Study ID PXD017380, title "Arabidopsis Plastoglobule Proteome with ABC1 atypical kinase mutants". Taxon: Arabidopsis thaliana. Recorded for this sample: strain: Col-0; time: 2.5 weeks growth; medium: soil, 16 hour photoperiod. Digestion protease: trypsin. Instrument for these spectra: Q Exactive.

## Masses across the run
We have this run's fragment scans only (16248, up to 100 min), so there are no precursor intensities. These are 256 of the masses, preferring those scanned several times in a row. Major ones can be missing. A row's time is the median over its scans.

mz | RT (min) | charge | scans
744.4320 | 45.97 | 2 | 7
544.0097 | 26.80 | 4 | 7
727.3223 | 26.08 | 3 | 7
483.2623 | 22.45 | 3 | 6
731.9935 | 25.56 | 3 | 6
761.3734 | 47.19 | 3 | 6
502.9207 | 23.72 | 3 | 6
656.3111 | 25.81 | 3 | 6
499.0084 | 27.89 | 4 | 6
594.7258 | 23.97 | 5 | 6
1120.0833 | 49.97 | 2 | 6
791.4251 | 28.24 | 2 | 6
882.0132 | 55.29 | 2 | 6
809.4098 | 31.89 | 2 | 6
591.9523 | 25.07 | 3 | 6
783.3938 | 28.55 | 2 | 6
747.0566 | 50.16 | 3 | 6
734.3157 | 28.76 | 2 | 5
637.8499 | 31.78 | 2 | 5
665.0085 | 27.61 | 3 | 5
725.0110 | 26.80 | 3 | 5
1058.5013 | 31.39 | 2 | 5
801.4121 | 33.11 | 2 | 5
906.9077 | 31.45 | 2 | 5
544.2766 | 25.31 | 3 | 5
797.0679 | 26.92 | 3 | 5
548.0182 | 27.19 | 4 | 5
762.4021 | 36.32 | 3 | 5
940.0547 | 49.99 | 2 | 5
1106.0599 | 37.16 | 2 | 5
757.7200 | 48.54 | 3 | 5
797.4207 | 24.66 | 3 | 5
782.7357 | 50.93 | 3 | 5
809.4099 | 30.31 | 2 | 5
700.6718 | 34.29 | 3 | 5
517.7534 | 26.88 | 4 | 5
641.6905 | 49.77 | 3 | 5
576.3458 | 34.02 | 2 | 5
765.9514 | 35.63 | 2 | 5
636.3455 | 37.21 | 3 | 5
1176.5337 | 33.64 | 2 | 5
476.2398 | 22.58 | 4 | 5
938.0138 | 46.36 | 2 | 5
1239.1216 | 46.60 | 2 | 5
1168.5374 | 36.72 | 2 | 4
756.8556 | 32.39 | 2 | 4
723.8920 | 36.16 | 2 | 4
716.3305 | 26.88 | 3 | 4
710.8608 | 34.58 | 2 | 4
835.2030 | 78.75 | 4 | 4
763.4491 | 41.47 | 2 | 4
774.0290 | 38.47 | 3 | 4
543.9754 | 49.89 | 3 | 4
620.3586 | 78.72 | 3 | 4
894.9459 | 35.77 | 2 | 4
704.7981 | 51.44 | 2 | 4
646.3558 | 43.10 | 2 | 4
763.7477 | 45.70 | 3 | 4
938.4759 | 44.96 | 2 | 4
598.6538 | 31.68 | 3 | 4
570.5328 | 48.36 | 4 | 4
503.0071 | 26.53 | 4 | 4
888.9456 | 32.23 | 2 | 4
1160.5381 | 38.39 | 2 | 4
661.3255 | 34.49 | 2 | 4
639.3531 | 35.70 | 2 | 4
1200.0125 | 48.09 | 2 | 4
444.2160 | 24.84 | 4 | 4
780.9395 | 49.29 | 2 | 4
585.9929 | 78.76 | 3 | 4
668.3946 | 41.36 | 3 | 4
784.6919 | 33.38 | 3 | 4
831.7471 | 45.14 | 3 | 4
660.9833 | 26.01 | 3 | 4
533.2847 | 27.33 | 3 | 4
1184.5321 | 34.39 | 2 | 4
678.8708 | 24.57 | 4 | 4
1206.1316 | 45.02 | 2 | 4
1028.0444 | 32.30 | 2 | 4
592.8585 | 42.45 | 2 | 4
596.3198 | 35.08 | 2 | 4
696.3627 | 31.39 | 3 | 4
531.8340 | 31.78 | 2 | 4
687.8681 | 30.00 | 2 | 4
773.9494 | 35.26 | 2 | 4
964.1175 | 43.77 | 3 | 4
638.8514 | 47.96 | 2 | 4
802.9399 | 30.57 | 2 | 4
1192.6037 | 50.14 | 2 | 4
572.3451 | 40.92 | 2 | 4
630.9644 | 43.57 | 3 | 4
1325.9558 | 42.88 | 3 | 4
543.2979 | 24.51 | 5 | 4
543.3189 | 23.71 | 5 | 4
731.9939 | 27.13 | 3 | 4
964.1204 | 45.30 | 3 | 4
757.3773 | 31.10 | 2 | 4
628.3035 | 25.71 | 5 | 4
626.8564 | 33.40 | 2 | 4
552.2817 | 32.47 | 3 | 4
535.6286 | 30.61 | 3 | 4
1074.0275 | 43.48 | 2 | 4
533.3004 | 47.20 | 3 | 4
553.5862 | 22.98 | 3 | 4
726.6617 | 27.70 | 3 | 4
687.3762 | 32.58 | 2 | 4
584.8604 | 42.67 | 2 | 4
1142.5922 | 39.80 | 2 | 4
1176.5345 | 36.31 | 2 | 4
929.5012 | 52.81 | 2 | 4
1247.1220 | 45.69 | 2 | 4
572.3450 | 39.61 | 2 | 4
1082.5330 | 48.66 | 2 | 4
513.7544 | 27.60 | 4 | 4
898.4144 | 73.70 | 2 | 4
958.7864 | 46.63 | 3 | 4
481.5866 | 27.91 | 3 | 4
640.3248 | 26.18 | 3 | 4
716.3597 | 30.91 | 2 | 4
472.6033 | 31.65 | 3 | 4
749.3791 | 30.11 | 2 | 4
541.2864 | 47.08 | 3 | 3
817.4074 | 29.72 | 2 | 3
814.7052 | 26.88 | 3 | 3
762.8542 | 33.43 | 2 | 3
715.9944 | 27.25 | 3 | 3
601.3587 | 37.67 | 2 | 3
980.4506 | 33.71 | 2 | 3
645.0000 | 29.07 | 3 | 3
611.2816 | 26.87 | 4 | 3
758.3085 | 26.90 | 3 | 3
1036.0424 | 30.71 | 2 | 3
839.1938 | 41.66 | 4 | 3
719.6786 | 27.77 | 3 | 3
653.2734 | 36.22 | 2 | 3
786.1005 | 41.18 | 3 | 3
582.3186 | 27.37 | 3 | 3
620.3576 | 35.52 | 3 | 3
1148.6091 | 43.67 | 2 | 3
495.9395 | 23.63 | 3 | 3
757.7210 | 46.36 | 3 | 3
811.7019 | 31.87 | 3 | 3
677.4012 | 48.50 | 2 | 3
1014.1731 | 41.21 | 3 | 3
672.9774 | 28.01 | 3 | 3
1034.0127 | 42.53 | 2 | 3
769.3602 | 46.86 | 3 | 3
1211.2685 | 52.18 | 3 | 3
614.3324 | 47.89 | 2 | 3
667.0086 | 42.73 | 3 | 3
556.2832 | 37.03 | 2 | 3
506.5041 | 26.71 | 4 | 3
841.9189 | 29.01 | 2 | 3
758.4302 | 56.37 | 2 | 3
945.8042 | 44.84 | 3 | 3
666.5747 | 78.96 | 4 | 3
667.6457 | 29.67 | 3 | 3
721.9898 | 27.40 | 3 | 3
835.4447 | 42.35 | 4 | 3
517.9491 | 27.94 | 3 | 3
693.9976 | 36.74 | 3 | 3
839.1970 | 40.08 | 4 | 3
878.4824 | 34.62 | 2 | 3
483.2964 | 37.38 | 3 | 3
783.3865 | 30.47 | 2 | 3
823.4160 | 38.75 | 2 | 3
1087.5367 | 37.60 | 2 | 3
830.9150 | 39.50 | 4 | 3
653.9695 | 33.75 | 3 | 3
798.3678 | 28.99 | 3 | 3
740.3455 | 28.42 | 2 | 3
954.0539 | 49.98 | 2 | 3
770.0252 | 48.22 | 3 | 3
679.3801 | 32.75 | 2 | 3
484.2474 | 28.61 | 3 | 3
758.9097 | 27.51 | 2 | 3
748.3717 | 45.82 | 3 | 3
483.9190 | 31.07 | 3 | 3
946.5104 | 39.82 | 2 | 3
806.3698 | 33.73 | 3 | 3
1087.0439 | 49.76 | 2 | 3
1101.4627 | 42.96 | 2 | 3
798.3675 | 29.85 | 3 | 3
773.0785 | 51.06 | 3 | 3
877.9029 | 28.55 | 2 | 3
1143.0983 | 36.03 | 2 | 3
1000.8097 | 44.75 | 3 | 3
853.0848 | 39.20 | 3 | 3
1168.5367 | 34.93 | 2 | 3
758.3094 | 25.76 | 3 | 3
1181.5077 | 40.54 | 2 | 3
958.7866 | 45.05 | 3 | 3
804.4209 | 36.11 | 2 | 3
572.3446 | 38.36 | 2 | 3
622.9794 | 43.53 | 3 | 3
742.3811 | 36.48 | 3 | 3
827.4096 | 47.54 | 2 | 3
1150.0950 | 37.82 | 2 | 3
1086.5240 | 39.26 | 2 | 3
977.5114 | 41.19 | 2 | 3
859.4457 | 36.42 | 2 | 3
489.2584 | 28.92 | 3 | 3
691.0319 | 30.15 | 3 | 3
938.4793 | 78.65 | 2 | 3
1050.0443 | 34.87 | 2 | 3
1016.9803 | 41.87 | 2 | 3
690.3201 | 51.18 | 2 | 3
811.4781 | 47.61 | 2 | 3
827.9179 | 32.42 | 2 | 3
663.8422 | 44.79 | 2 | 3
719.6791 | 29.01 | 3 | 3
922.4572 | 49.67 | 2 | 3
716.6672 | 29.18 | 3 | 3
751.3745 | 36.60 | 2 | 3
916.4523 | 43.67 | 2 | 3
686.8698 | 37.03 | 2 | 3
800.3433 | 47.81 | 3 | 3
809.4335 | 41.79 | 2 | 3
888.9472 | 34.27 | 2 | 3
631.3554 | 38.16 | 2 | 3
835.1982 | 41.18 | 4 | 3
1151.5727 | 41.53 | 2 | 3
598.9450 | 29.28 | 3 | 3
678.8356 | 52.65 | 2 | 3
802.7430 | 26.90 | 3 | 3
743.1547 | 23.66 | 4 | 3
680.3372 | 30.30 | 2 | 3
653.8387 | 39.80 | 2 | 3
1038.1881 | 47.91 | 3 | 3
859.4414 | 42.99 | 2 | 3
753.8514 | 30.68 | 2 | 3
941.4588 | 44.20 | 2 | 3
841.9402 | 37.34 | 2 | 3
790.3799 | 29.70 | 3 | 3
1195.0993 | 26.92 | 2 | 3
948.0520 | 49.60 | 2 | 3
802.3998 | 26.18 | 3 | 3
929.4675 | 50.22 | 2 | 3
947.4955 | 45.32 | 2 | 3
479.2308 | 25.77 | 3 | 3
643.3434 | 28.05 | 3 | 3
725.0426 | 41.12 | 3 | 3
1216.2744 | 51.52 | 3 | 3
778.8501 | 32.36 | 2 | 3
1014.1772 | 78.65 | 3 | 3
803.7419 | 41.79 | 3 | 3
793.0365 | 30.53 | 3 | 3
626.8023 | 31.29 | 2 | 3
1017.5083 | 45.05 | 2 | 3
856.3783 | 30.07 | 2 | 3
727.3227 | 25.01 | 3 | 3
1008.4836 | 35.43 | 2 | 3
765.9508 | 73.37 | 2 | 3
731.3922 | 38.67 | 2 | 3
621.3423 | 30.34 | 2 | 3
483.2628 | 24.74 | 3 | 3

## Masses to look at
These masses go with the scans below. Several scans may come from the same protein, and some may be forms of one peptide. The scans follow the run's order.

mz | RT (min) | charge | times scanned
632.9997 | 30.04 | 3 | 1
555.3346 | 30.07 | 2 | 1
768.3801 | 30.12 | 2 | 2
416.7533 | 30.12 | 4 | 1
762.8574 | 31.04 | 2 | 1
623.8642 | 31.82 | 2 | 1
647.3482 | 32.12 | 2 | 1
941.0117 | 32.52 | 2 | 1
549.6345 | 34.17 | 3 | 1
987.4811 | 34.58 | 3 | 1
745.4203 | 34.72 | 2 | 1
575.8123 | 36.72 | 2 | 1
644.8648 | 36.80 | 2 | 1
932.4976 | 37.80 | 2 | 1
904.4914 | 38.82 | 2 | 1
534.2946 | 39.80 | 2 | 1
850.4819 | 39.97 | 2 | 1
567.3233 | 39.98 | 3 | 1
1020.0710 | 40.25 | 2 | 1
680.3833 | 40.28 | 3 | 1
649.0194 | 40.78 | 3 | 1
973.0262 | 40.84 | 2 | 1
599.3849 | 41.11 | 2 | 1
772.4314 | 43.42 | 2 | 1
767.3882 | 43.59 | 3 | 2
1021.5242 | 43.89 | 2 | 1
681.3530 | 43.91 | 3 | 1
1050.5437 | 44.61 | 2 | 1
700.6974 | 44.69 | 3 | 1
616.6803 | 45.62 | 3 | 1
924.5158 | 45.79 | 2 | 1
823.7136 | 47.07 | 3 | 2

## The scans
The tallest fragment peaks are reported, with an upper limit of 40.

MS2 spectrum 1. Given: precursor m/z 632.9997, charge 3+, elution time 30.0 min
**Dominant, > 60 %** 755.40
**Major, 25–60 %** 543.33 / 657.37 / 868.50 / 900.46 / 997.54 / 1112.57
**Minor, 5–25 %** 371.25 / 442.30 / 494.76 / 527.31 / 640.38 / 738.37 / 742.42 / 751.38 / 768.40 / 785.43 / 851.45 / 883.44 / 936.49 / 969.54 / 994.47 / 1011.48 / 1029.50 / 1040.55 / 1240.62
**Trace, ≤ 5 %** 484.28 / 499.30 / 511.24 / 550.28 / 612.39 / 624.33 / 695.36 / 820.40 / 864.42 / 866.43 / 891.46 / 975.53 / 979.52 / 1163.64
Rank 1: LRQEIDLEDQNTAVPR, probable, 90%
From: hypothetical protein (AT9943_LOCUS4530, A0A7G2E270)
What each peak is: 543.33 = y5; 612.39 = a5; 640.38 = b5; 657.37 = y6; 755.40 = b6; 768.40 = y7-NH3; 785.43 = y7; 868.50 = b7; 883.44 = y8-NH3; 900.46 = y8; 969.54 = a8; 979.52 = b8-H2O; 997.54 = b8; 1029.50 = y9; 1112.57 = b9; 1240.62 = b10

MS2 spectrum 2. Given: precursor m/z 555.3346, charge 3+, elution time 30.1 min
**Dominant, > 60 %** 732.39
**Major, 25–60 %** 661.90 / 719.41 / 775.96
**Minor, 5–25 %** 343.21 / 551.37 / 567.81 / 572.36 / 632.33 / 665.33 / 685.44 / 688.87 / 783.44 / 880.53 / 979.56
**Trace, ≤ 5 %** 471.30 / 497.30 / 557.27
Rank 1: LLDGIRDPVITKPAR, confident, 99%
From: FAD/NAD(P)-binding oxidoreductase family protein (F11F8_15, Q9SF45)
What each peak is: 343.21 = y3; 471.30 = y4; 572.36 = y5; 661.90 = y12++; 685.44 = y6; 719.41 = y13++; 775.96 = y14++; 783.44 = b7; 979.56 = b9

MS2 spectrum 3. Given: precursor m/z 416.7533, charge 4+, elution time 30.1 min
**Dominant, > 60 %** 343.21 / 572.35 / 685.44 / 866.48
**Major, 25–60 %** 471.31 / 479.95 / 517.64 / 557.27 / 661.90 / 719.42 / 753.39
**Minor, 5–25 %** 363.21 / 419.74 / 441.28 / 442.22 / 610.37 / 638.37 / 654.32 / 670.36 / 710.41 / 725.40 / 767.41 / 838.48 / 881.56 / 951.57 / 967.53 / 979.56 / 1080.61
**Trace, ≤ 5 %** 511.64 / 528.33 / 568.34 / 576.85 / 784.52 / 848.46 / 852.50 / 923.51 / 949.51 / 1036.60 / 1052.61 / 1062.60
Same neutral mass as scan 2, at another charge and at about the same time. The peaks in common include scan 2's b9, y3, y4, y5, y6, y12++ and y13++.
Rank 1: LLDGIRDPVITKPAR, confident, 99%
From: FAD/NAD(P)-binding oxidoreductase family protein (F11F8_15, Q9SF45)
What each peak is: 343.21 = y3; 441.28 = y8++; 471.31 = y4; 479.95 = y13+++; 517.64 = y14+++; 568.34 = y10-NH3++; 572.35 = y5; 576.85 = y10++; 661.90 = y12++; 685.44 = y6; 710.41 = y13-H2O++; 719.42 = y13++; 881.56 = y8; 951.57 = a9; 979.56 = b9

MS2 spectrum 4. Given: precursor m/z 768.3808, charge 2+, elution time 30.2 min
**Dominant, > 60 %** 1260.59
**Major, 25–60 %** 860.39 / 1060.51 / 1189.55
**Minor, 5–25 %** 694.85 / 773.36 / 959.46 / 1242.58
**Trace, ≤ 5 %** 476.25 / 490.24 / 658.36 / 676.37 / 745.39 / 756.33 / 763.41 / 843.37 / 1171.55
Rank 1: FKAETVSPGEWER, confident, 99%
From: Protein LOW PSII ACCUMULATION 1, chloroplastic (LPA1, Q9SRY4)
What each peak is: 476.25 = b4; 490.24 = y3; 658.36 = b6-H2O; 676.37 = b6; 694.85 = y12++; 745.39 = b7-H2O; 756.33 = y6-NH3; 763.41 = b7; 773.36 = y6; 843.37 = y7-NH3; 860.39 = y7; 959.46 = y8; 1060.51 = y9; 1171.55 = y10-H2O; 1189.55 = y10; 1242.58 = y11-H2O; 1260.59 = y11

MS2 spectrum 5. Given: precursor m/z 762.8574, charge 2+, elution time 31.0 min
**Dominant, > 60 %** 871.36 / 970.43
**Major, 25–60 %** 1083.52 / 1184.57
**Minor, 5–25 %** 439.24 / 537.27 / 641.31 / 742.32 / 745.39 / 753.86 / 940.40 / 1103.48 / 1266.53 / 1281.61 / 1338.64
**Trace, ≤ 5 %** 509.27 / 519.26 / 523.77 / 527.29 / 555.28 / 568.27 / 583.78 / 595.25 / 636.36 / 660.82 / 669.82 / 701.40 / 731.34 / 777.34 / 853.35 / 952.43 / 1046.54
Rank 1: GEGPTLVEC[Propionamide]ETYR, probable, 90%
From: Pyruvate dehydrogenase E1 component subunit alpha (AT9943_LOCUS7, A0A7G2DRX4)
What each peak is: 527.29 = a6; 537.27 = b6-H2O; 555.28 = b6; 568.27 = y4; 583.78 = y9-H2O++; 641.31 = y10++; 660.82 = y11-H2O++; 742.32 = y5; 753.86 = precursor-H2O++; 853.35 = y6-H2O; 871.36 = y6; 970.43 = y7; 1083.52 = y8; 1184.57 = y9; 1281.61 = y10; 1338.64 = y11

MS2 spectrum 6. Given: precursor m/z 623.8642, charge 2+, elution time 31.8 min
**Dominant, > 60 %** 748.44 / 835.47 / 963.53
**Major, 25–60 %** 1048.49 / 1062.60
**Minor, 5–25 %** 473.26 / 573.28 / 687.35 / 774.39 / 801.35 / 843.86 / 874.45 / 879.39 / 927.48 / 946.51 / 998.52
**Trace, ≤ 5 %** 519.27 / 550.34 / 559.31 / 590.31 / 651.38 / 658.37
Rank 1: AIVQSPTYIVR, confident, 99%
From: Peptidase A1 domain-containing protein (At3g54400, A0A384KZH7)
What each peak is: 473.26 = y8-H2O++; 550.34 = y4; 651.38 = y5; 748.44 = y6; 835.47 = y7; 946.51 = y8-NH3; 963.53 = y8; 1062.60 = y9

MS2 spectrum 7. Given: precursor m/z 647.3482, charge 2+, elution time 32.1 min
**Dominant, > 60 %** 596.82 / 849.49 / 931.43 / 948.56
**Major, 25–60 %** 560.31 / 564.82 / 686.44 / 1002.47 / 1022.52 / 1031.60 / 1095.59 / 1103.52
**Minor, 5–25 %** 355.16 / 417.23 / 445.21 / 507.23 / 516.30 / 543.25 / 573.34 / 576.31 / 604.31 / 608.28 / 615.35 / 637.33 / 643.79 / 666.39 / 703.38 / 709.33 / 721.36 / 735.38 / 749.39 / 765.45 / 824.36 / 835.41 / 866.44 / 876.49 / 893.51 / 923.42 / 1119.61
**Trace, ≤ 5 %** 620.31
Rank 1: TPM[Oxidation]VYLNNVVK, confident, 99%
From: Cysteine synthase, chloroplastic/chromoplastic (OASB, P47999)
What each peak is: 445.21 = b4; 507.23 = int. PM[Oxidation]VY; 564.82 = y10-CH4SO++; 573.34 = y5; 596.82 = y10++; 608.28 = b5; 615.35 = precursor-CH4SO++; 721.36 = b6; 835.41 = b7; 849.49 = y7; 931.43 = b8-H2O; 948.56 = y8; 1031.60 = y9-CH4SO; 1095.59 = y9

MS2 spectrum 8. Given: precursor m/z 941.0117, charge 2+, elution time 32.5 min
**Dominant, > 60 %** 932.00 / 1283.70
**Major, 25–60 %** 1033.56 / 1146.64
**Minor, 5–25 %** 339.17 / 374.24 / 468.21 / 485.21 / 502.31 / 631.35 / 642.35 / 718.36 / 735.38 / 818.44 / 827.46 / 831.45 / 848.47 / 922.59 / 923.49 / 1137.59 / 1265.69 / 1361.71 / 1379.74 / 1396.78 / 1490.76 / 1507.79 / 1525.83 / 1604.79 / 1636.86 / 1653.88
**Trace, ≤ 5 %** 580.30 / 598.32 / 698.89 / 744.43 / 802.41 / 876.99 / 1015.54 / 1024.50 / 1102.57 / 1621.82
Rank 1: QVQEIHLTTSLEQGGIK, confident, 99%
From: AT3g23700/MYM9_3 (SRRP1, Q9LK47)
What each peak is: 339.17 = b3-NH3; 374.24 = y4; 468.21 = b4-NH3; 502.31 = y5; 580.30 = b5-H2O; 598.32 = b5; 631.35 = y6; 642.35 = y12++; 698.89 = y13++; 718.36 = b6-NH3; 735.38 = b6; 744.43 = y7; 802.41 = b15-H2O++; 818.44 = y15-H2O++; 827.46 = y15++; 831.45 = y8; 848.47 = b7; 876.99 = y16++; 932.00 = precursor-H2O++; 1015.54 = y10-H2O; 1033.56 = y10; 1137.59 = b10; 1146.64 = y11; 1265.69 = y12-H2O; 1283.70 = y12; 1361.71 = b12-H2O; 1379.74 = b12; 1396.78 = y13; 1490.76 = b13-NH3; 1507.79 = b13; 1525.83 = y14; 1604.79 = b15-NH3; 1621.82 = b15; 1636.86 = y15-NH3; 1653.88 = y15

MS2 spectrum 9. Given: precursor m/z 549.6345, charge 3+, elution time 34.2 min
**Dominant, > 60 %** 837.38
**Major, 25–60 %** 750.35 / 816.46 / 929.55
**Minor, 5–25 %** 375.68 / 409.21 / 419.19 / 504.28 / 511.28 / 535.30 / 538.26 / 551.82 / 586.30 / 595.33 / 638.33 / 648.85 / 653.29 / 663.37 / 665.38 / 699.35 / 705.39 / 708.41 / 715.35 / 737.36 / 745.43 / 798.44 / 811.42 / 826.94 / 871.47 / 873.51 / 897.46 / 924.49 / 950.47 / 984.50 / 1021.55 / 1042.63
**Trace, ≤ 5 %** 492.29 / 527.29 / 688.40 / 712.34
Rank 1: GTASASEILAGALKDNK with an M+1 precursor, probable, 90%
From: Carboxyl-terminal-processing peptidase 2, chloroplastic (CTPA2, O23614)
What each peak is: 504.28 = y4; 665.38 = y13++; 688.40 = y6; 745.43 = y7; 798.44 = y8-H2O; 816.46 = y8; 929.55 = y9; 1042.63 = y10

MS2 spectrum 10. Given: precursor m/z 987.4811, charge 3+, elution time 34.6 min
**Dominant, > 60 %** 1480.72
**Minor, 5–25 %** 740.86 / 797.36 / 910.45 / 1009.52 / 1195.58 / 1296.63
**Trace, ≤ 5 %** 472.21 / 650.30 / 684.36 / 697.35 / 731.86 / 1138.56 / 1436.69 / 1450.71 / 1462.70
Rank 1: no confident match

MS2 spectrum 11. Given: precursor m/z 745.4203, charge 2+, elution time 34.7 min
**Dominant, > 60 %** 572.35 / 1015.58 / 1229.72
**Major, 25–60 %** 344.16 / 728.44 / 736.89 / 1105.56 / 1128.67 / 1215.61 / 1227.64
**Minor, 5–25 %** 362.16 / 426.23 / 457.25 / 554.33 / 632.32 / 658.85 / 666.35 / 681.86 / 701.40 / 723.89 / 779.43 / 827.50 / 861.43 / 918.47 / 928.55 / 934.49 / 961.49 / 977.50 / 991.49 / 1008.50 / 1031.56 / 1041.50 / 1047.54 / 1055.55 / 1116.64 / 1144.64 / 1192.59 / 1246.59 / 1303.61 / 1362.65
Rank 1: M[Oxidation]ITISTVGVPNTIK, confident, 99%
From: Radical SAM superfamily protein (At2g39670, F4IVY6)
What each peak is: 457.25 = b4-H2O; 554.33 = y5-H2O; 572.35 = y5; 728.44 = y7; 827.50 = y8; 928.55 = y9; 1015.58 = y10; 1128.67 = y11; 1229.72 = y12

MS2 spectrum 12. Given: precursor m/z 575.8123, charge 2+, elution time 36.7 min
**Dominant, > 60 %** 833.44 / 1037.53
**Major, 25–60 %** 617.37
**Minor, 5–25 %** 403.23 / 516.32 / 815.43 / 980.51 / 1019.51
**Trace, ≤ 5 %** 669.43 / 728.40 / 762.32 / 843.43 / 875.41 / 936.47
Rank 1: IGFSETILDR, confident, 99%
From: FAD/NAD(P)-binding oxidoreductase family protein (F11F8_15, Q9SF45)
What each peak is: 403.23 = y3; 516.32 = y4; 617.37 = y5; 815.43 = y7-H2O; 833.44 = y7; 980.51 = y8; 1019.51 = y9-H2O; 1037.53 = y9

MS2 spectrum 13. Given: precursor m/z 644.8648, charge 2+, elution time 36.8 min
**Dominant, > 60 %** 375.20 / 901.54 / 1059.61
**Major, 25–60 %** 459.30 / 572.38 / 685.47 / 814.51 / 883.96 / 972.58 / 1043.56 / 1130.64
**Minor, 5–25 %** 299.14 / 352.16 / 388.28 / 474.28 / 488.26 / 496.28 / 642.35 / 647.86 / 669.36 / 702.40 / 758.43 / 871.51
Rank 1: GTASASEILAGALK, confident, 99%
From: Carboxyl-terminal-processing peptidase 2, chloroplastic (CTPA2, O23614)
What each peak is: 299.14 = b4-H2O; 459.30 = y5; 572.38 = y6; 685.47 = y7; 814.51 = y8; 901.54 = y9; 972.58 = y10; 1059.61 = y11; 1130.64 = y12

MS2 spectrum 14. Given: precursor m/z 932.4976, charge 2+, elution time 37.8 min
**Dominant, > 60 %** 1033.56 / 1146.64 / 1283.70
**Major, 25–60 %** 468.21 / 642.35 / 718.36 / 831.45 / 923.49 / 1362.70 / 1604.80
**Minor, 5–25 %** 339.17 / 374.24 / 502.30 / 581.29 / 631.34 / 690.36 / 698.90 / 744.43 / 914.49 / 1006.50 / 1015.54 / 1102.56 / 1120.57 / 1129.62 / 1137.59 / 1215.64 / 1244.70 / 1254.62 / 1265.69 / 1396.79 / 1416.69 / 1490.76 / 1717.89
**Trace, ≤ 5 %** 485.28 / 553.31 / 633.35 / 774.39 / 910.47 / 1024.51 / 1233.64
Against scan 8, this peptide measures about 17.03 Da lighter. Shared peaks include scan 8's y6, y7, y10, y11, y12, y12++, y13 and y13++. Moved by the same mass: scan 8's b5 to 581.29, b6 to 718.36, b7 to 831.45, b10 to 1120.57, b12 to 1362.70.
Rank 1: [Gln->pyro-Glu]-QVQEIHLTTSLEQGGIK, confident, 99%
From: AT3g23700/MYM9_3 (SRRP1, Q9LK47)
What each peak is: 339.17 = b3; 374.24 = y4; 468.21 = b4; 485.28 = y5-NH3; 502.30 = y5; 581.29 = b5; 631.34 = y6; 633.35 = y12-H2O++; 642.35 = y12++; 690.36 = a6; 698.90 = y13++; 718.36 = b6; 744.43 = y7; 774.39 = b14++; 831.45 = b7; 914.49 = b8-H2O; 923.49 = precursor-H2O++; 1033.56 = y10; 1102.56 = b10-H2O; 1120.57 = b10; 1129.62 = y11-NH3; 1146.64 = y11; 1215.64 = b11-H2O; 1265.69 = y12-H2O; 1283.70 = y12; 1362.70 = b12; 1396.79 = y13; 1490.76 = b13; 1604.80 = b15; 1717.89 = b16

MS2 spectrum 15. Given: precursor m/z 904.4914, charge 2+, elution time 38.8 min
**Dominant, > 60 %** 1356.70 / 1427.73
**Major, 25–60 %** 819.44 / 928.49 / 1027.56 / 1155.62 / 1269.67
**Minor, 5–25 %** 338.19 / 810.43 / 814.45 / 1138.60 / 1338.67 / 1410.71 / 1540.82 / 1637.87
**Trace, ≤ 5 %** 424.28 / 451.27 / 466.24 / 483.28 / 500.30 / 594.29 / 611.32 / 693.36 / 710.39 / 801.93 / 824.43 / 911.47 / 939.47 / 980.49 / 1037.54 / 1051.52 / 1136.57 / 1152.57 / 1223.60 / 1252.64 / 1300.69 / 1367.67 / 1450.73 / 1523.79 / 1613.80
Rank 1: GIPLASNQVNYSLIYR, confident, 99%
From: Uncharacterized oxidoreductase At1g06690, chloroplastic (At1g06690, Q94A68)
What each peak is: 451.27 = y3; 611.32 = int. PLASNQ; 810.43 = y14-H2O++; 814.45 = y6; 819.44 = y14++; 911.47 = y7-NH3; 928.49 = y7; 1027.56 = y8; 1138.60 = y9-NH3; 1155.62 = y9; 1252.64 = y10-NH3; 1269.67 = y10; 1356.70 = y11; 1410.71 = y12-NH3; 1427.73 = y12; 1523.79 = y13-NH3; 1540.82 = y13; 1637.87 = y14

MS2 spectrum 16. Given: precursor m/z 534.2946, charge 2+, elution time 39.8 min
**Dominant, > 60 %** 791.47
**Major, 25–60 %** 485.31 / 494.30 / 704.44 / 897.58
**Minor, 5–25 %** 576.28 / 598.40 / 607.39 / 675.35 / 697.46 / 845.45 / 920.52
Rank 1: FESPISIFK, confident, 99%
From: Peroxisomal membrane 22 kDa (Mpv17/PMP22) family protein (At1g52870, A0A654EHY4)
What each peak is: 494.30 = y4; 607.39 = y5; 704.44 = y6; 791.47 = y7; 920.52 = y8

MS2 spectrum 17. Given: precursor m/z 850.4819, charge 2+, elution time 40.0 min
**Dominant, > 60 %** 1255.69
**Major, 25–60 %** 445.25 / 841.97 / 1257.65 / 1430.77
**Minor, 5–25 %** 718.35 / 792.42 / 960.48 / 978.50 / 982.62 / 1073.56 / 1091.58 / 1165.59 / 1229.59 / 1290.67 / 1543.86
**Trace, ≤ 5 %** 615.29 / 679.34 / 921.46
Rank 1: RIPFLLLEASDGVGGR, probable, 90%
From: FAD/NAD(P)-binding oxidoreductase family protein (F11F8_15, Q9SF45)
What each peak is: 445.25 = y5; 718.35 = y8; 841.97 = precursor-NH3++; 960.48 = y10; 982.62 = b8; 1073.56 = y11; 1430.77 = y14; 1543.86 = y15

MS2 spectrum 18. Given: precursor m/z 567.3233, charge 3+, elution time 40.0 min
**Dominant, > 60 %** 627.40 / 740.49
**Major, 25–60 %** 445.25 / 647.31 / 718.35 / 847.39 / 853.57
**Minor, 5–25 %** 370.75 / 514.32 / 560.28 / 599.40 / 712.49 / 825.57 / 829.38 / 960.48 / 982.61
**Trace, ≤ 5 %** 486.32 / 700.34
Same neutral mass as scan 17, in a different charge state and at about the same time. Recurring here: scan 17's b8, y5, y8 and y10.
Rank 1: RIPFLLLEASDGVGGR, confident, 99%
From: FAD/NAD(P)-binding oxidoreductase family protein (F11F8_15, Q9SF45)
What each peak is: 370.75 = b6++; 445.25 = y5; 486.32 = a4; 514.32 = b4; 560.28 = y6; 599.40 = a5; 627.40 = b5; 647.31 = y7; 700.34 = y8-H2O; 712.49 = a6; 718.35 = y8; 740.49 = b6; 825.57 = a7; 829.38 = y9-H2O; 847.39 = y9; 853.57 = b7; 960.48 = y10; 982.61 = b8

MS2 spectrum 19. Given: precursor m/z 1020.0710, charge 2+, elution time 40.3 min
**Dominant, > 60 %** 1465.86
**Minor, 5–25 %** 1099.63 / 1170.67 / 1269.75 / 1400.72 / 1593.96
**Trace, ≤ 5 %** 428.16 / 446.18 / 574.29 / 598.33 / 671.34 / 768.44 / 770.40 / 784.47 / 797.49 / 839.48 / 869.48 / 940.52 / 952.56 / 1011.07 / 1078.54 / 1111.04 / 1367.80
Rank 1: ASGTEKPVVAFIAGLTAPPGR, confident, 99%
From: Succinate--CoA ligase [ADP-forming] subunit alpha-1, mitochondrial (At5g08300, P68209)
What each peak is: 574.29 = b6; 598.33 = y6; 671.34 = b7; 768.44 = y8; 797.49 = y16++; 839.48 = y9; 869.48 = b9; 940.52 = b10; 952.56 = y10; 1011.07 = precursor-H2O++; 1099.63 = y11; 1170.67 = y12; 1269.75 = y13; 1465.86 = y15; 1593.96 = y16

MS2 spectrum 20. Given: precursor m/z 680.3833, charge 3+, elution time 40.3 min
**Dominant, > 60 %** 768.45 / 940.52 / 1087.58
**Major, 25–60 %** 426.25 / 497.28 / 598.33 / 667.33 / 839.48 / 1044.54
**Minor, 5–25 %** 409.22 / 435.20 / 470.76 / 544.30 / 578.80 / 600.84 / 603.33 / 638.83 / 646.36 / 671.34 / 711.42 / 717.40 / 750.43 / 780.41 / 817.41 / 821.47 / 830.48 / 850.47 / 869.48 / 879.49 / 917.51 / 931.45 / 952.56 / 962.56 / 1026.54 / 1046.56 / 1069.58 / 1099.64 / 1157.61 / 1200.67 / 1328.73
The same neutral mass as scan 19, at another charge and at about the same time. Shared peaks include scan 19's b7, b9, b10, y6, y8, y9, y10 and y11.
Rank 1: ASGTEKPVVAFIAGLTAPPGR, confident, 99%
From: Succinate--CoA ligase [ADP-forming] subunit alpha-1, mitochondrial (At5g08300, P68209)
What each peak is: 409.22 = y4-NH3; 426.25 = y4; 470.76 = b10++; 497.28 = y5; 544.30 = b11++; 598.33 = y6; 600.84 = b12++; 671.34 = b7; 711.42 = y7; 750.43 = y8-H2O; 768.45 = y8; 821.47 = y9-H2O; 839.48 = y9; 869.48 = b9; 940.52 = b10; 952.56 = y10; 1069.58 = b11-H2O; 1087.58 = b11; 1099.64 = y11; 1200.67 = b12; 1328.73 = b14

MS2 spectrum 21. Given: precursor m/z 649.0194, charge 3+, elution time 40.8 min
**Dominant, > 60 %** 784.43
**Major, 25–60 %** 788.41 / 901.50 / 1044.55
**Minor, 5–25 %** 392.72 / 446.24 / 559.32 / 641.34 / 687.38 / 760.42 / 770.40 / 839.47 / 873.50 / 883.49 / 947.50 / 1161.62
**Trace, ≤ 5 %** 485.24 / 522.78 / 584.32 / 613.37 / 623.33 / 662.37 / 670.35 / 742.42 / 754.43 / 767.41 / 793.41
Rank 1: FHSLVGFLPYPQLSPSR, confident, 99%
From: AT3g23700/MYM9_3 (SRRP1, Q9LK47)
What each peak is: 392.72 = y7++; 446.24 = y4; 522.78 = y9++; 559.32 = y5; 584.32 = b5; 623.33 = b6-H2O; 641.34 = b6; 687.38 = y6; 760.42 = a7; 767.41 = y7-NH3; 770.40 = b7-H2O; 784.43 = y7; 788.41 = b7; 873.50 = a8; 883.49 = b8-H2O; 901.50 = b8; 947.50 = y8; 1044.55 = y9; 1161.62 = b10

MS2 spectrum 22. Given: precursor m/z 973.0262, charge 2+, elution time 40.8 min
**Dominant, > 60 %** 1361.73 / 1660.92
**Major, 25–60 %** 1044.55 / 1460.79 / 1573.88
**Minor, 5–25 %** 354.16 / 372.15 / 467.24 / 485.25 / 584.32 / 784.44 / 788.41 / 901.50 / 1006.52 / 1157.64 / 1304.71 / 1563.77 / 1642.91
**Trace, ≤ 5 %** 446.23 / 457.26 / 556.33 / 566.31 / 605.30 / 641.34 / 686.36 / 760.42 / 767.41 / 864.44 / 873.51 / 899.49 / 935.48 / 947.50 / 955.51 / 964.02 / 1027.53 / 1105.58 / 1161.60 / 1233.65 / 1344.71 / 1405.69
Same neutral mass as scan 21, at another charge and at about the same time. Shared peaks include that scan's b6, b7, b8, b10, y4, y7, y8 and y9.
Rank 1: FHSLVGFLPYPQLSPSR, confident, 99%
From: AT3g23700/MYM9_3 (SRRP1, Q9LK47)
What each peak is: 354.16 = b3-H2O; 446.23 = y4; 467.24 = b4-H2O; 485.25 = b4; 556.33 = a5; 566.31 = b5-H2O; 584.32 = b5; 641.34 = b6; 686.36 = int. PYPQLS; 760.42 = a7; 767.41 = y7-NH3; 784.44 = y7; 788.41 = b7; 873.51 = a8; 899.49 = y16++; 901.50 = b8; 947.50 = y8; 964.02 = precursor-H2O++; 1027.53 = y9-NH3; 1044.55 = y9; 1157.64 = y10; 1161.60 = b10; 1304.71 = y11; 1344.71 = y12-NH3; 1361.73 = y12; 1460.79 = y13; 1573.88 = y14; 1642.91 = y15-H2O; 1660.92 = y15

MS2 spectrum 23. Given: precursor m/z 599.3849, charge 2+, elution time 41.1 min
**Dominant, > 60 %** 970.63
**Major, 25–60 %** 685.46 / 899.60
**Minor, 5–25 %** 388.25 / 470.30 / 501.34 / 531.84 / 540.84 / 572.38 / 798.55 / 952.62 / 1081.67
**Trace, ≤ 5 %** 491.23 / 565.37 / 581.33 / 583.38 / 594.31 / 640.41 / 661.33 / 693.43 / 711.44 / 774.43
Rank 1: VQATLLALAGLK, confident, 99%
From: Porphobilinogen deaminase, chloroplastic (HEMC, Q43316)
What each peak is: 388.25 = y4; 501.34 = y5; 540.84 = y11-H2O++; 572.38 = y6; 685.46 = y7; 798.55 = y8; 899.60 = y9; 952.62 = y10-H2O; 970.63 = y10; 1081.67 = y11-NH3

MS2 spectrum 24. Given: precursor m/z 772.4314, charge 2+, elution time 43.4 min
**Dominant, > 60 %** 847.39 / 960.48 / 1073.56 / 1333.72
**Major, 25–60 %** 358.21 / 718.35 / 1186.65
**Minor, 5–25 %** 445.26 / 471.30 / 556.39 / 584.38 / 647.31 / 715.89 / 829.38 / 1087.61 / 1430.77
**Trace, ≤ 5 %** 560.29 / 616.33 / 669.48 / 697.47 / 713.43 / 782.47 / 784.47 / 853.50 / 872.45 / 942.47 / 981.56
Compared with scan 18, this peptide measures about 156.10 Da lighter. Shared peaks include scan 18's y5, y6, y7, y8, y9 and y10. Moved by the same mass: scan 18's b4 to 358.21 (b3 here), b5 to 471.30 (b4 here), b6 to 584.38 (b5 here), b7 to 697.47 (b6 here).
Rank 1: IPFLLLEASDGVGGR, confident, 99%
From: FAD/NAD(P)-binding oxidoreductase family protein (F11F8_15, Q9SF45)
What each peak is: 358.21 = b3; 445.26 = y5; 471.30 = b4; 556.39 = a5; 560.29 = y6; 584.38 = b5; 647.31 = y7; 669.48 = a6; 697.47 = b6; 713.43 = int. PFLLLE; 715.89 = y14++; 718.35 = y8; 829.38 = y9-H2O; 847.39 = y9; 942.47 = y10-H2O; 960.48 = y10; 1073.56 = y11; 1186.65 = y12; 1333.72 = y13; 1430.77 = y14

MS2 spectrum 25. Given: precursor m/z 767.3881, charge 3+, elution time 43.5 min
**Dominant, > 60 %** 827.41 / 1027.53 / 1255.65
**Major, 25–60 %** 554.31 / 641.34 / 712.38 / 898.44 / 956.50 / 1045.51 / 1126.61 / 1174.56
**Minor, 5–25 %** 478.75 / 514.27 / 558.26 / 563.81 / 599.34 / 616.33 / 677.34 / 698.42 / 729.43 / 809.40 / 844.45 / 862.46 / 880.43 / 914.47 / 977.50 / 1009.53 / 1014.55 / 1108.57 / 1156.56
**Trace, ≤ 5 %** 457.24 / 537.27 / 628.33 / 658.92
Rank 1: KIDELVEEAVEFADASPQPGR, confident, 99%
From: Pyruvate dehydrogenase E1 component subunit alpha (AT9943_LOCUS7, A0A7G2DRX4)
What each peak is: 457.24 = int. DELV; 478.75 = b8++; 514.27 = b9++; 554.31 = y5; 563.81 = b10++; 599.34 = b5; 628.33 = b11++; 641.34 = y6; 698.42 = b6; 712.38 = y7; 809.40 = y8-H2O; 827.41 = y8; 880.43 = y9-H2O; 898.44 = y9; 956.50 = b8; 1009.53 = b9-H2O; 1027.53 = b9; 1045.51 = y10; 1126.61 = b10; 1174.56 = y11; 1255.65 = b11

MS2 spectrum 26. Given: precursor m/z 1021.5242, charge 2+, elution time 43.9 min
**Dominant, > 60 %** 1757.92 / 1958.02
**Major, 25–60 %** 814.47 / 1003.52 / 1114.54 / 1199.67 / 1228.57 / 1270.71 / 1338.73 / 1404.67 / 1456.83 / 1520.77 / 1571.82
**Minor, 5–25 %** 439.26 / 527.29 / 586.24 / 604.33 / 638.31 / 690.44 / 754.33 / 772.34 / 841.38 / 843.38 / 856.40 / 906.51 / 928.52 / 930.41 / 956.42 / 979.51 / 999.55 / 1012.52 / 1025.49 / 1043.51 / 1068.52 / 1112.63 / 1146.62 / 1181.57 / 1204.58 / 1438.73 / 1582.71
Rank 1: HFWDSVASLANPIGSVVDK, confident, 99%
From: FAD/NAD(P)-binding oxidoreductase family protein (F11F8_15, Q9SF45)
What each peak is: 586.24 = b4; 604.33 = y6; 754.33 = b6-H2O; 772.34 = b6; 814.47 = y8; 843.38 = b7; 928.52 = y9; 930.41 = b8; 999.55 = y10; 1012.52 = precursor-H2O++; 1025.49 = b9-H2O; 1043.51 = b9; 1112.63 = y11; 1114.54 = b10; 1199.67 = y12; 1228.57 = b11; 1270.71 = y13; 1438.73 = b13; 1456.83 = y15; 1571.82 = y16; 1757.92 = y17

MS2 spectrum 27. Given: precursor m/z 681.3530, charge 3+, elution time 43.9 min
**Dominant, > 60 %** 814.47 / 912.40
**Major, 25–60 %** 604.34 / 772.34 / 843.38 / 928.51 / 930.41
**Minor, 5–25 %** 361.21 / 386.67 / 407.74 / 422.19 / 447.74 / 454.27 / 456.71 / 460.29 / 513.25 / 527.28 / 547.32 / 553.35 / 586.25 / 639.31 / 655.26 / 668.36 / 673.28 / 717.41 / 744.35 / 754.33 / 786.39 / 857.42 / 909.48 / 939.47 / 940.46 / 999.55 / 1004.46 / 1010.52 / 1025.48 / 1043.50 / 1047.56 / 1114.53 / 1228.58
Same neutral mass as scan 26, in a different charge state and at about the same time. Shared peaks include that scan's b8, b9, b10, b11, y6, y8, y9 and y10.
Rank 1: HFWDSVASLANPIGSVVDK, confident, 99%
From: FAD/NAD(P)-binding oxidoreductase family protein (F11F8_15, Q9SF45)
What each peak is: 361.21 = y3; 386.67 = b6++; 407.74 = y8++; 422.19 = b7++; 456.71 = b8-H2O++; 513.25 = b9-H2O++; 547.32 = y5; 586.25 = b4; 604.34 = y6; 655.26 = b5-H2O; 673.28 = b5; 717.41 = y7; 744.35 = a6; 754.33 = b6-H2O; 772.34 = b6; 814.47 = y8; 843.38 = b7; 912.40 = b8-H2O; 928.51 = y9; 930.41 = b8; 939.47 = b18-H2O++; 999.55 = y10; 1025.48 = b9-H2O; 1043.50 = b9; 1114.53 = b10; 1228.58 = b11

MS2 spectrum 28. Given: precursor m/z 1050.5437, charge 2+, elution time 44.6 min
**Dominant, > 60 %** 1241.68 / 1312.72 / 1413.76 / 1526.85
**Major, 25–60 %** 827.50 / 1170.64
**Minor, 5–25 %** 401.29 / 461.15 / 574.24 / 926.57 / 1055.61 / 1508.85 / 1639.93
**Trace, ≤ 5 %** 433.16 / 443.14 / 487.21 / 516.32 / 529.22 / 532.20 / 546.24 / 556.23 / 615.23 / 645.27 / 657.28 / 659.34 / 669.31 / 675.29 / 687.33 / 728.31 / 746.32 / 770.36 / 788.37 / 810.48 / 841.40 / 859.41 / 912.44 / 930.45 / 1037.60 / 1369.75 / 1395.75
Rank 1: SDEEILTAADEVPTIDLLR, confident, 99%
From: FAD/NAD(P)-binding oxidoreductase family protein (F11F8_15, Q9SF45)
What each peak is: 401.29 = y3; 433.16 = a4; 461.15 = b4; 516.32 = y4; 546.24 = a5; 556.23 = b5-H2O; 574.24 = b5; 669.31 = b6-H2O; 687.33 = b6; 770.36 = b7-H2O; 788.37 = b7; 810.48 = y7-NH3; 827.50 = y7; 841.40 = b8-H2O; 859.41 = b8; 912.44 = b9-H2O; 926.57 = y8; 930.45 = b9; 1037.60 = y9-H2O; 1055.61 = y9; 1170.64 = y10; 1241.68 = y11; 1312.72 = y12; 1395.75 = y13-H2O; 1413.76 = y13; 1508.85 = y14-H2O; 1526.85 = y14; 1639.93 = y15

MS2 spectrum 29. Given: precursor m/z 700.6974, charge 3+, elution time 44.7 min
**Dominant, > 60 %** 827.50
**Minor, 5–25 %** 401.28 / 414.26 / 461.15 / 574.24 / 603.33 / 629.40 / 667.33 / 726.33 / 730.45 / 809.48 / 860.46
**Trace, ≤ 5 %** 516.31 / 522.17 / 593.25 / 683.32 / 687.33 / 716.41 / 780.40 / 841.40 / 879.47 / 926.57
The same neutral mass as scan 28, at another charge and at about the same time. Shared peaks include that scan's b4, b5, b6, y3, y4, y7 and y8.
Rank 1: SDEEILTAADEVPTIDLLR, confident, 99%
From: FAD/NAD(P)-binding oxidoreductase family protein (F11F8_15, Q9SF45)
What each peak is: 401.28 = y3; 414.26 = y7++; 461.15 = b4; 516.31 = y4; 574.24 = b5; 629.40 = y5; 687.33 = b6; 730.45 = y6; 809.48 = y7-H2O; 827.50 = y7; 841.40 = b8-H2O; 926.57 = y8

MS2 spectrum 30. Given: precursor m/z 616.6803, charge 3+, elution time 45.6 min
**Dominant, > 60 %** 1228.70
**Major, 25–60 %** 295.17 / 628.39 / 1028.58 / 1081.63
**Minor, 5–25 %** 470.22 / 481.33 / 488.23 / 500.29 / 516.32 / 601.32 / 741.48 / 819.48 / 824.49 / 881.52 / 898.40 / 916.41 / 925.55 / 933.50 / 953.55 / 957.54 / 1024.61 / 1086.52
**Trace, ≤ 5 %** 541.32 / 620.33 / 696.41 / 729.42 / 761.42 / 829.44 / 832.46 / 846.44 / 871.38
Rank 1: SLASEIKPVVGFPVEYL, confident, 99%
From: Uncharacterized oxidoreductase At1g06690, chloroplastic (At1g06690, Q94A68)
What each peak is: 295.17 = y2; 470.22 = b5-H2O; 488.23 = b5; 500.29 = int. PVVGF; 541.32 = b11++; 601.32 = b6; 620.33 = y5; 729.42 = b7; 925.55 = b9; 1024.61 = b10; 1081.63 = b11; 1228.70 = b12

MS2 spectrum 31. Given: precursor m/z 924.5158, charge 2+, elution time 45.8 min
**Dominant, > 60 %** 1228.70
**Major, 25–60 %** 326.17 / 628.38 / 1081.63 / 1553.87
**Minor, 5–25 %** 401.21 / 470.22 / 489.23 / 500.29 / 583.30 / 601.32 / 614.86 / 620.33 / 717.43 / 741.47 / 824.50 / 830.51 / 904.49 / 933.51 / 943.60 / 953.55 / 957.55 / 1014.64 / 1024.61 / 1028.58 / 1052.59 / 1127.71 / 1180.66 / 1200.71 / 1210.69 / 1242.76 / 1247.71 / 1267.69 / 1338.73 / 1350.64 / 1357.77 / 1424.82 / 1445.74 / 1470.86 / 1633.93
The same neutral mass as scan 30, in a different charge state and at about the same time. Shared peaks include that scan's b6, b10, b11, b12 and y5.
Rank 1: SLASEIKPVVGFPVEYL, probable, 90%
From: Uncharacterized oxidoreductase At1g06690, chloroplastic (At1g06690, Q94A68)
What each peak is: 326.17 = int. PVE; 489.23 = int. PVEY; 500.29 = int. PVVGF; 601.32 = b6; 614.86 = b12++; 620.33 = y5; 1024.61 = b10; 1081.63 = b11; 1200.71 = a12; 1210.69 = b12-H2O; 1228.70 = b12; 1247.71 = y11; 1424.82 = b14; 1553.87 = b15

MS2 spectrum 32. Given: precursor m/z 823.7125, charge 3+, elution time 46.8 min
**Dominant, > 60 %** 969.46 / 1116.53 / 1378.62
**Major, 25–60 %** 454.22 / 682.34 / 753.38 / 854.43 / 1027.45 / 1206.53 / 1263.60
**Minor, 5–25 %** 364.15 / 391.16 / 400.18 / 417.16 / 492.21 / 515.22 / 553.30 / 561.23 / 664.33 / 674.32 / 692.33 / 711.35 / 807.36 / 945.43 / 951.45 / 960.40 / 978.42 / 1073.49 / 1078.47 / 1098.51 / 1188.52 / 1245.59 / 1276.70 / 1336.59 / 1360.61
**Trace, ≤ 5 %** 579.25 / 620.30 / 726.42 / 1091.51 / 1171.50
Rank 1: GAFDTSLDNGIDFFDTAEVYGSK, confident, 99%
From: Uncharacterized oxidoreductase At1g06690, chloroplastic (At1g06690, Q94A68)
What each peak is: 391.16 = b4; 492.21 = b5; 553.30 = y5; 579.25 = b6; 664.33 = y6-H2O; 674.32 = b7-H2O; 682.34 = y6; 692.33 = b7; 753.38 = y7; 807.36 = b8; 854.43 = y8; 951.45 = y9-H2O; 960.40 = b10-H2O; 969.46 = y9; 978.42 = b10; 1073.49 = b11-H2O; 1091.51 = b11; 1098.51 = y10-H2O; 1116.53 = y10; 1188.52 = b12-H2O; 1206.53 = b12; 1245.59 = y11-H2O; 1263.60 = y11; 1360.61 = y12-H2O; 1378.62 = y12

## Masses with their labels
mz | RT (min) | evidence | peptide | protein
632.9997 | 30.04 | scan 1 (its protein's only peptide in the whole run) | LRQEIDLEDQNTAVPR | hypothetical protein (A0A7G2E270) (rests on one peptide)
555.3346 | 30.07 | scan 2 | LLDGIRDPVITKPAR | FAD/NAD(P)-binding oxidoreductase family protein (Q9SF45)
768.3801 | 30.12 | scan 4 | FKAETVSPGEWER | LPA1
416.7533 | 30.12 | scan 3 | LLDGIRDPVITKPAR | FAD/NAD(P)-binding oxidoreductase family protein (Q9SF45)
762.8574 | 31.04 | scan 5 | GEGPTLVEC[Propionamide]ETYR | Pyruvate dehydrogenase E1 component subunit alpha (A0A7G2DRX4)
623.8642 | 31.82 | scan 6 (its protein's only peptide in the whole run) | AIVQSPTYIVR | Peptidase A1 domain-containing protein (A0A384KZH7) (rests on one peptide)
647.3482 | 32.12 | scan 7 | TPM[Oxidation]VYLNNVVK | OASB
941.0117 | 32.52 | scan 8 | QVQEIHLTTSLEQGGIK | SRRP1
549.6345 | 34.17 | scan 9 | GTASASEILAGALKDNK with an M+1 precursor | CTPA2
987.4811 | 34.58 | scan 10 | unknown | -
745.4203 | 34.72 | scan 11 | M[Oxidation]ITISTVGVPNTIK | Radical SAM superfamily protein (F4IVY6)
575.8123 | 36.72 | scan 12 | IGFSETILDR | FAD/NAD(P)-binding oxidoreductase family protein (Q9SF45)
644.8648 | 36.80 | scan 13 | GTASASEILAGALK | CTPA2
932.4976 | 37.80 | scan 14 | [Gln->pyro-Glu]-QVQEIHLTTSLEQGGIK | SRRP1
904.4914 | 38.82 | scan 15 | GIPLASNQVNYSLIYR | At1g06690
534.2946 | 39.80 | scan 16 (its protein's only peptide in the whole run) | FESPISIFK | Peroxisomal membrane 22 kDa (Mpv17/PMP22) family protein (A0A654EHY4) (rests on one peptide)
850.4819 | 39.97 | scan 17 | RIPFLLLEASDGVGGR | FAD/NAD(P)-binding oxidoreductase family protein (Q9SF45)
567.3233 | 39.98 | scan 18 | RIPFLLLEASDGVGGR | FAD/NAD(P)-binding oxidoreductase family protein (Q9SF45)
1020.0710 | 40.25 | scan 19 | ASGTEKPVVAFIAGLTAPPGR | At5g08300
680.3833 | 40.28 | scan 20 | ASGTEKPVVAFIAGLTAPPGR | At5g08300
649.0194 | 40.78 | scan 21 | FHSLVGFLPYPQLSPSR | SRRP1
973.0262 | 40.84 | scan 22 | FHSLVGFLPYPQLSPSR | SRRP1
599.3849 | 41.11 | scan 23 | VQATLLALAGLK | HEMC
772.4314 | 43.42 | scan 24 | IPFLLLEASDGVGGR | FAD/NAD(P)-binding oxidoreductase family protein (Q9SF45)
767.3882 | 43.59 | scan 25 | KIDELVEEAVEFADASPQPGR | Pyruvate dehydrogenase E1 component subunit alpha (A0A7G2DRX4)
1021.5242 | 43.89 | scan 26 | HFWDSVASLANPIGSVVDK | FAD/NAD(P)-binding oxidoreductase family protein (Q9SF45)
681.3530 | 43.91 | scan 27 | HFWDSVASLANPIGSVVDK | FAD/NAD(P)-binding oxidoreductase family protein (Q9SF45)
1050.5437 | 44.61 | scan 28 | SDEEILTAADEVPTIDLLR | FAD/NAD(P)-binding oxidoreductase family protein (Q9SF45)
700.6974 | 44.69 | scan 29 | SDEEILTAADEVPTIDLLR | FAD/NAD(P)-binding oxidoreductase family protein (Q9SF45)
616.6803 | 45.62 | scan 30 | SLASEIKPVVGFPVEYL | At1g06690
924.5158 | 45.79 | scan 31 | SLASEIKPVVGFPVEYL | At1g06690
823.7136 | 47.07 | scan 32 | GAFDTSLDNGIDFFDTAEVYGSK | At1g06690

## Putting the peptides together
- Scans 2, 3, 12, 17, 18, 24, 26, 27, 28 and 29: 6 peptides of FAD/NAD(P)-binding oxidoreductase family protein (F11F8_15, Q9SF45). These scans cover residues 69-84, 144-162, 176-194, 196-205 and 310-324 of its 477 residues.
- Scans 5 and 25: 2 peptides of Pyruvate dehydrogenase E1 component subunit alpha (AT9943_LOCUS7, A0A7G2DRX4). These scans cover residues 419-431 and 482-502 of its 835 residues.
- Scans 8, 14, 21 and 22: 2 peptides of AT3g23700/MYM9_3 (SRRP1, Q9LK47). These scans cover residues 126-142 and 365-381 of its 392 residues.
- Scans 9 and 13: 2 peptides of Carboxyl-terminal-processing peptidase 2, chloroplastic (CTPA2, O23614). These scans cover residues 414-430 of its 515 residues.
- Scans 15, 30, 31 and 32: 3 peptides of Uncharacterized oxidoreductase At1g06690, chloroplastic (At1g06690, Q94A68). These scans cover residues 89-111, 226-241 and 361-377 of its 377 residues.